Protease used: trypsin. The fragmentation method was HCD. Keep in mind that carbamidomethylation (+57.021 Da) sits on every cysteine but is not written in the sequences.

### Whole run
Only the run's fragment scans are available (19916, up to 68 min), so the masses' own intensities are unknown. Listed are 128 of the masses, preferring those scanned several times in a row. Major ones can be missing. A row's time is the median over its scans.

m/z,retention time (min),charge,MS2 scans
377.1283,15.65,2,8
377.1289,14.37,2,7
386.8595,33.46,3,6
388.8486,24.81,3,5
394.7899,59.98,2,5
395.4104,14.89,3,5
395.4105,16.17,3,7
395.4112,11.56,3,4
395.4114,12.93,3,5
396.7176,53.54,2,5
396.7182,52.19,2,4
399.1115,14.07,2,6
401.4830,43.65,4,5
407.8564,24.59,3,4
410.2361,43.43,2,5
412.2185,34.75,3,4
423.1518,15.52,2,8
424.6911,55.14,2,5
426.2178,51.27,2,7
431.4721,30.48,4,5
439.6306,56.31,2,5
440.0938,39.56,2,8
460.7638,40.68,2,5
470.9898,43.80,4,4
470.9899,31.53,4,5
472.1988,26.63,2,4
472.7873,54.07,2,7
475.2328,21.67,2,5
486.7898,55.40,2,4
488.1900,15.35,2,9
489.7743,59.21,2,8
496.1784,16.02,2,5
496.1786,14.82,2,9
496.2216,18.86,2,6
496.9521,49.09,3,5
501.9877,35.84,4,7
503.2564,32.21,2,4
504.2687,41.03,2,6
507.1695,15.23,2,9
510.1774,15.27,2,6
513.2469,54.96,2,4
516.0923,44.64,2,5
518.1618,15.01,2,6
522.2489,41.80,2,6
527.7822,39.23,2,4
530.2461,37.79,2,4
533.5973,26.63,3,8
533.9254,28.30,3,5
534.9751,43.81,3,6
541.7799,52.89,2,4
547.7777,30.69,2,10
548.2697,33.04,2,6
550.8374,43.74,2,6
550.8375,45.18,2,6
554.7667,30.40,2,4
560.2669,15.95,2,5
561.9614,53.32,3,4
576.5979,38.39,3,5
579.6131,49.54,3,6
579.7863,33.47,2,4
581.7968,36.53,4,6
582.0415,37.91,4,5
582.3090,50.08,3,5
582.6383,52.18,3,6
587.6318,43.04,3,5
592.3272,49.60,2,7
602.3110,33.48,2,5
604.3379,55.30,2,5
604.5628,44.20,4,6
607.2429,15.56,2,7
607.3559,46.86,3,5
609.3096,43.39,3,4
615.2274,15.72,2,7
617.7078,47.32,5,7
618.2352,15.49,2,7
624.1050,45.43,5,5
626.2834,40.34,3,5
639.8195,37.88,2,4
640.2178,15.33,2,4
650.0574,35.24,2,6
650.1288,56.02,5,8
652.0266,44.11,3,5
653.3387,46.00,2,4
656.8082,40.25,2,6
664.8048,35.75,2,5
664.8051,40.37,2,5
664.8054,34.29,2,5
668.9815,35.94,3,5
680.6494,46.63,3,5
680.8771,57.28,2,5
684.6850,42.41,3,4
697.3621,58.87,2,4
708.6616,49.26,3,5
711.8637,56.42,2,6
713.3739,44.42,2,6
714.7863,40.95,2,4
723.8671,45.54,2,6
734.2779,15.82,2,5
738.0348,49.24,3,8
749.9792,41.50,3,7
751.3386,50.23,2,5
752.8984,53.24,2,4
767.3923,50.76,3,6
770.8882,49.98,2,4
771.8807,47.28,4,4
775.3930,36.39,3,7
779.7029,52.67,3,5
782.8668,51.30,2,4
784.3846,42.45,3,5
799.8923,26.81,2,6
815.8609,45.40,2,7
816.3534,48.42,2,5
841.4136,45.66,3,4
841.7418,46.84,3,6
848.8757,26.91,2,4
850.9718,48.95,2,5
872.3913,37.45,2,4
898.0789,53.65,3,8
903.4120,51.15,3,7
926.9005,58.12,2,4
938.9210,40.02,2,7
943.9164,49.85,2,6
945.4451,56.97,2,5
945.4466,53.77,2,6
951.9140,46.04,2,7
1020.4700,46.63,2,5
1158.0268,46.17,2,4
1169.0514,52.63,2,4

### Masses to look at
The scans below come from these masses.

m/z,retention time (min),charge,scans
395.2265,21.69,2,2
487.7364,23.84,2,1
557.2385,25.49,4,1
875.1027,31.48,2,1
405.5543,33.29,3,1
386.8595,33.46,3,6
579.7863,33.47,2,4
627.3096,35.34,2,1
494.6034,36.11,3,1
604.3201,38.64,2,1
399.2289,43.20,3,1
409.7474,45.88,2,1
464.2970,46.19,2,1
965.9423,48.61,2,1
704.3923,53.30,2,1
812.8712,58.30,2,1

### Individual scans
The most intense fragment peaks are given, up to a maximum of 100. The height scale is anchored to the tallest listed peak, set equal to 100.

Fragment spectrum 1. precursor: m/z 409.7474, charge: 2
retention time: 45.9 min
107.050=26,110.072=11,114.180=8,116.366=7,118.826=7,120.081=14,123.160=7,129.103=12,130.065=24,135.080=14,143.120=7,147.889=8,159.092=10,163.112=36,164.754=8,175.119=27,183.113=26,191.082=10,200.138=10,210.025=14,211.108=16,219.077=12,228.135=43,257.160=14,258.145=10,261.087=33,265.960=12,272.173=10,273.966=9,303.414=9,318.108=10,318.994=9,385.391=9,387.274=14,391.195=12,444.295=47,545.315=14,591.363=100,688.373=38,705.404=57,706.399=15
Assignment: LNFGLVR [confident]
Peak labels:
120.081,immonium F
175.119,y1
200.138,a2
211.108,b2-NH3
228.135,b2
257.160,y2-NH3
387.274,y3
444.295,y4
545.315,b5
591.363,y5
688.373,y6-NH3
705.404,y6

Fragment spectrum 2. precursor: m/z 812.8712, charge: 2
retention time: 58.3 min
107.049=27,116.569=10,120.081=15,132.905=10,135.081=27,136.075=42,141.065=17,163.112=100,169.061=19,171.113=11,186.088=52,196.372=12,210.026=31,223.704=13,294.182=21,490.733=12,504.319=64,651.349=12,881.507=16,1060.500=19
Assignment: ANYDTDFFM(ox)PIFK [fairly confident]
Peak labels:
120.081,immonium F
136.075,immonium Y
169.061,b2-NH3
186.088,b2
294.182,y2
504.319,y4
651.349,y5

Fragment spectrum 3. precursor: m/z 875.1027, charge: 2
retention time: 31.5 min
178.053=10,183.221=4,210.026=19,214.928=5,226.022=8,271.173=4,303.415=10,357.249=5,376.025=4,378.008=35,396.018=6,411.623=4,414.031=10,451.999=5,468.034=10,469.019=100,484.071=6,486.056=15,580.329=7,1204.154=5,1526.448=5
Assignment: unassigned

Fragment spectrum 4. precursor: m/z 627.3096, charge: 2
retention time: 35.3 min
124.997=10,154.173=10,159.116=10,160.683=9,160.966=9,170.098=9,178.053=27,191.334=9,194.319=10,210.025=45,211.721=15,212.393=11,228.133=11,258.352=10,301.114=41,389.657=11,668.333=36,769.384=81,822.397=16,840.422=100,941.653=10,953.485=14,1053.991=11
Assignment: ADNLATGSVSYR [fairly confident]
Peak labels:
228.133,int NL
301.114,b3
668.333,y6
769.384,y7
822.397,y8-H2O
840.422,y8

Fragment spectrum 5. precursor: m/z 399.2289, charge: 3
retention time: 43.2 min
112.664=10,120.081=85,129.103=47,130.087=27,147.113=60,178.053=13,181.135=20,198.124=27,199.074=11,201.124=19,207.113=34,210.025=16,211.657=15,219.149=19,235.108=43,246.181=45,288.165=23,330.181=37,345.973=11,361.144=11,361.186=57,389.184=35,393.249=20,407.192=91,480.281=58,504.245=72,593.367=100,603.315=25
Assignment: KYDPVLSFVK [confident]
Peak labels:
120.081,immonium F
129.103,y1-H2O
130.087,y1-NH3
147.113,y1
201.124,int LS
207.113,int SF-CO
235.108,int SF
246.181,y2
389.184,b3-H2O
393.249,y3
407.192,b3
480.281,y4
504.245,b4
593.367,y5
603.315,b5

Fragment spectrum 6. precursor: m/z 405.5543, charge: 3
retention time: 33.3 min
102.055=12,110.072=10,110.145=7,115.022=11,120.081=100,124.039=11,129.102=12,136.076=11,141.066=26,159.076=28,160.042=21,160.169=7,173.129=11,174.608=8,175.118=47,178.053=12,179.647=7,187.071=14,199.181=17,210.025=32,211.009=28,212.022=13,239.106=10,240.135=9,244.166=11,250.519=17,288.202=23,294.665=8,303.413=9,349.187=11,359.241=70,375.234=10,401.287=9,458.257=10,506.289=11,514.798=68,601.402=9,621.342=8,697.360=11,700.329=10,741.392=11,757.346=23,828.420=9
Assignment: GELREDGVALR [confident]
Peak labels:
102.055,immonium E
159.076,a2
175.118,y1
187.071,b2
288.202,y2
359.241,y3
458.257,y8++
506.289,y9-NH3++
514.798,y9++
700.329,b6
741.392,y7-H2O
757.346,b7

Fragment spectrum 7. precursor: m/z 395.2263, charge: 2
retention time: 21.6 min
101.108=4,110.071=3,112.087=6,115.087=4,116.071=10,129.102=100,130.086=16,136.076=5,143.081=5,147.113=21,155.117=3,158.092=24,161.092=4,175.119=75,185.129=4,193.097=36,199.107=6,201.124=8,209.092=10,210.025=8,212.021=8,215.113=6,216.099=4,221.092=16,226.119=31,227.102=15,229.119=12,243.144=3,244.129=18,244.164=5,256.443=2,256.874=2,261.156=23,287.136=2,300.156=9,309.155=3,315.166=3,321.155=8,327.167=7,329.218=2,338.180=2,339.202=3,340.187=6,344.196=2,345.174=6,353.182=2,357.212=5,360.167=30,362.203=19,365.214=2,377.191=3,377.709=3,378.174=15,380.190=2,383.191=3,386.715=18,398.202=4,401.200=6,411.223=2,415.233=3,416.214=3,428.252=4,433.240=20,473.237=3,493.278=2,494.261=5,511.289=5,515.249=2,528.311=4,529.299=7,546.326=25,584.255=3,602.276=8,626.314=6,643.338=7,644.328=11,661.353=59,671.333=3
Assignment: KDLATNK [confident]
Peak labels:
101.108,a1
129.102,y1-H2O
130.086,y1-NH3
147.113,y1
185.129,int LA
201.124,int DL-CO
216.099,int TN
226.119,b2-H2O
227.102,b2-NH3
229.119,int DL
243.144,y2-H2O
244.129,b2
261.156,y2
287.136,int ATN
300.156,int DLA
329.218,a3
339.202,b3-H2O
340.187,b3-NH3
344.196,y3-H2O
345.174,y3-NH3
357.212,b3
362.203,y3
386.715,precursor-NH3++
401.200,int DLAT
411.223,b4-NH3
415.233,y4-H2O
416.214,y4-NH3
428.252,b4
433.240,y4
511.289,b5-H2O
528.311,y5-H2O
529.299,b5
546.326,y5
626.314,b6-NH3
643.338,b6
644.328,y6-NH3
661.353,y6

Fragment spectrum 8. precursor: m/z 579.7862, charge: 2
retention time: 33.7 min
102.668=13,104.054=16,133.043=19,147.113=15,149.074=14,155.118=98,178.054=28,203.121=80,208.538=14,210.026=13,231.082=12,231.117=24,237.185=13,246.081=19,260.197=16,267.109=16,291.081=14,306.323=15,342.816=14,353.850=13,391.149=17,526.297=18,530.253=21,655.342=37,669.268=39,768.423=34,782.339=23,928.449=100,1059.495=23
Assignment: VMCIEHEIK [confident]
Peak labels:
104.054,immonium M
133.043,immonium C(cam)
147.113,y1
203.121,a2
231.117,b2
260.197,y2
267.109,int EH
391.149,b3
526.297,y4
530.253,y8++
655.342,y5
768.423,y6
928.449,y7
1059.495,y8

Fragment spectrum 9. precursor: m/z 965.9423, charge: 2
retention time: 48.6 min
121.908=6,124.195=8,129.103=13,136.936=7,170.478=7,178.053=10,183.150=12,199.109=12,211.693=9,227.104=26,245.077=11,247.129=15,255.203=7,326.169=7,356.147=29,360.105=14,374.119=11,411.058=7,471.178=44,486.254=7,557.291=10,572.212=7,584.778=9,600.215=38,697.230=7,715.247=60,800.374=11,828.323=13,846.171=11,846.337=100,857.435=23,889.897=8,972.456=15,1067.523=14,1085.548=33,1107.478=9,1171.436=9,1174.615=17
Assignment: DLKEAQDTALPEEDEDL [fairly confident]
Peak labels:
247.129,y2
356.147,int PEE
360.105,int DED
374.119,int EED
486.254,b4
557.291,b5
600.215,int PEEDE
800.374,b7
828.323,y7-H2O
846.337,y7
972.456,b9
1067.523,b10-H2O
1085.548,b10

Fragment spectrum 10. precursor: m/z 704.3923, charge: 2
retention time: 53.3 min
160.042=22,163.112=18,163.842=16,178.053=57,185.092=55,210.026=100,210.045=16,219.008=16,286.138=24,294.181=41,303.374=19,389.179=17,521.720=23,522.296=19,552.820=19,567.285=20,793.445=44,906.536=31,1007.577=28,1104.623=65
Assignment: TTTPTLSAIVEFK [confident]
Peak labels:
185.092,b2-H2O
286.138,b3-H2O
294.181,y2
522.296,y4
552.820,y10++
793.445,y7
906.536,y8
1007.577,y9
1104.623,y10

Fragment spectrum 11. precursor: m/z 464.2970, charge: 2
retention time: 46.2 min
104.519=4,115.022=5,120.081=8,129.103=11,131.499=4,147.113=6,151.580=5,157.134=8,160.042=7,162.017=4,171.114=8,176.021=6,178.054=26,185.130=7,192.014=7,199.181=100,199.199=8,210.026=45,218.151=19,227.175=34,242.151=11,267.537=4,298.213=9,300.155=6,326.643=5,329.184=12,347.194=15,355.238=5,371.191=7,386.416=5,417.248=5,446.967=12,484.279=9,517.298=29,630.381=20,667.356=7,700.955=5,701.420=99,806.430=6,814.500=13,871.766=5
Assignment: LIALGLEAK [confident]
Peak labels:
129.103,y1-H2O
147.113,y1
157.134,int IA-CO
171.114,int LG
185.130,int IA
199.181,a2
218.151,y2
227.175,b2
242.151,int ALG
298.213,b3
300.155,int GLE
329.184,y3-H2O
347.194,y3
371.191,int GLEA
517.298,y5
630.381,y6
701.420,y7
814.500,y8

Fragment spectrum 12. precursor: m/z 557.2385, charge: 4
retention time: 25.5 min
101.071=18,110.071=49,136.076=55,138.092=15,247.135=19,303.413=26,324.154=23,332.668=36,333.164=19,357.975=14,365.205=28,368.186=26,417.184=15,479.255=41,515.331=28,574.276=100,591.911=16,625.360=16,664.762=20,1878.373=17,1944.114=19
Assignment: RAHQGNAYEEDDEHPGMNR [fairly confident]
Peak labels:
101.071,immonium Q
110.071,immonium H
136.076,immonium Y
247.135,b4++
324.154,b6-NH3++
332.668,b6++
365.205,b3
368.186,b7++
574.276,y5
664.762,y11++

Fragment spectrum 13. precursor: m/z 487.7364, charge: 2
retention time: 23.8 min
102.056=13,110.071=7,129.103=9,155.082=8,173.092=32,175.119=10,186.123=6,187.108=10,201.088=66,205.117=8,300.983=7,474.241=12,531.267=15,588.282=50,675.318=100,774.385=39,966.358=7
Assignment: AEVSGGGGGGAR [confident]
Peak labels:
102.056,immonium E
173.092,a2
175.119,y1
187.108,int VS
201.088,b2
474.241,y6
531.267,y7
588.282,y8
675.318,y9
774.385,y10

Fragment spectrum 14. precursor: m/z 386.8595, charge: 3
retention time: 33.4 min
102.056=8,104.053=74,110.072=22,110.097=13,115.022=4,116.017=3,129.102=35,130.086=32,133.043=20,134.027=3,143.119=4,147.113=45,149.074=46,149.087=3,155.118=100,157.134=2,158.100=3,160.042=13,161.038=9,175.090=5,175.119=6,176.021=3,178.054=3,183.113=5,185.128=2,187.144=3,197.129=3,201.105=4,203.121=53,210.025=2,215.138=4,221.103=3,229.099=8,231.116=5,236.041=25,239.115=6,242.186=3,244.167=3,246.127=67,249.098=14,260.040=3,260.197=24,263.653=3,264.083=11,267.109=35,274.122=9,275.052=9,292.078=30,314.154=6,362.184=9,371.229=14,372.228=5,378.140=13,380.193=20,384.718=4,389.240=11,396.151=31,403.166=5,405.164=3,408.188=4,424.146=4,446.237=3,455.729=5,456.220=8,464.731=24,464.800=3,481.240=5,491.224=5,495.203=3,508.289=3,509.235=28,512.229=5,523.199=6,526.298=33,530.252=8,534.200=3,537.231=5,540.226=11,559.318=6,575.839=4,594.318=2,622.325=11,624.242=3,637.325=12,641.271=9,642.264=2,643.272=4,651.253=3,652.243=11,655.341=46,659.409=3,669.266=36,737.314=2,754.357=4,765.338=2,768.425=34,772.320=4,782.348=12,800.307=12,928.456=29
Same neutral mass as scan 8, at another charge and at about the same time. Recurring here: that scan's b2, y1, y2, y4, y5, y6, y7 and y8++.
Assignment: VMCIEHEIK [confident]
Peak labels:
102.056,immonium E
104.053,immonium M
110.072,immonium H
129.102,y1-H2O
130.086,y1-NH3
133.043,immonium C(cam)
147.113,y1
203.121,a2
231.116,b2
242.186,y2-H2O
260.197,y2
263.653,y4++
362.184,int IEH-H2O
371.229,y3-H2O
378.140,int EHE-H2O
380.193,int IEH
384.718,y6++
389.240,y3
396.151,int EHE
403.166,int CIE
405.164,int MCI
455.729,y7-H2O++
456.220,y7-NH3++
464.731,y7++
508.289,y4-H2O
509.235,int IEHE
526.298,y4
530.252,y8++
540.226,int CIEH
637.325,y5-H2O
655.341,y5
768.425,y6
928.456,y7

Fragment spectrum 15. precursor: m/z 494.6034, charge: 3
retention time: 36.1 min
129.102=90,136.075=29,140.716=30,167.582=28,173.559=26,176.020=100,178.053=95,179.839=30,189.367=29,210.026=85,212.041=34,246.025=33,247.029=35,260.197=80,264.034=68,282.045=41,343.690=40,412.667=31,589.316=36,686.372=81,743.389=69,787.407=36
Assignment: NGTKPQLGPDVDLK [fairly confident]
Peak labels:
129.102,y1-H2O
260.197,y2
343.690,y6++
589.316,y5
686.372,y6
743.389,y7

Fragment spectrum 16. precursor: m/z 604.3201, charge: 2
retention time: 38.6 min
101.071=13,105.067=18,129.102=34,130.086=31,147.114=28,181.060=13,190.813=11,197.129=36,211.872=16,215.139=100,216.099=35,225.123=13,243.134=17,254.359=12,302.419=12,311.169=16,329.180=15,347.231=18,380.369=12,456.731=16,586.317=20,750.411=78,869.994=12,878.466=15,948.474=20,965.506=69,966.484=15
Assignment: ELSQFQQSIK [confident]
Peak labels:
101.071,immonium Q
129.102,y1-H2O
130.086,y1-NH3
147.114,y1
215.139,a2
216.099,int SQ
225.123,b2-H2O
243.134,b2
311.169,int LSQ-H2O
329.180,int LSQ
347.231,y3
586.317,y5-NH3
750.411,y6
878.466,y7
948.474,y8-NH3
965.506,y8

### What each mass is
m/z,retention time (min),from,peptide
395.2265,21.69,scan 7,KDLATNK
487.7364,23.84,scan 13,AEVSGGGGGGAR
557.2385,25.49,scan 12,RAHQGNAYEEDDEHPGMNR
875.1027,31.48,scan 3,not assigned
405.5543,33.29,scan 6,GELREDGVALR
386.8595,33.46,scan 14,VMCIEHEIK
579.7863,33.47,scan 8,VMCIEHEIK
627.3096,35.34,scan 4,ADNLATGSVSYR
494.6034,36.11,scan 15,NGTKPQLGPDVDLK
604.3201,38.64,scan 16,ELSQFQQSIK
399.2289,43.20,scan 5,KYDPVLSFVK
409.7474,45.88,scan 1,LNFGLVR
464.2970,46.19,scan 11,LIALGLEAK
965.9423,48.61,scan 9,DLKEAQDTALPEEDEDL
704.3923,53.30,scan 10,TTTPTLSAIVEFK
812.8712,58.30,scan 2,ANYDTDFFM(ox)PIFK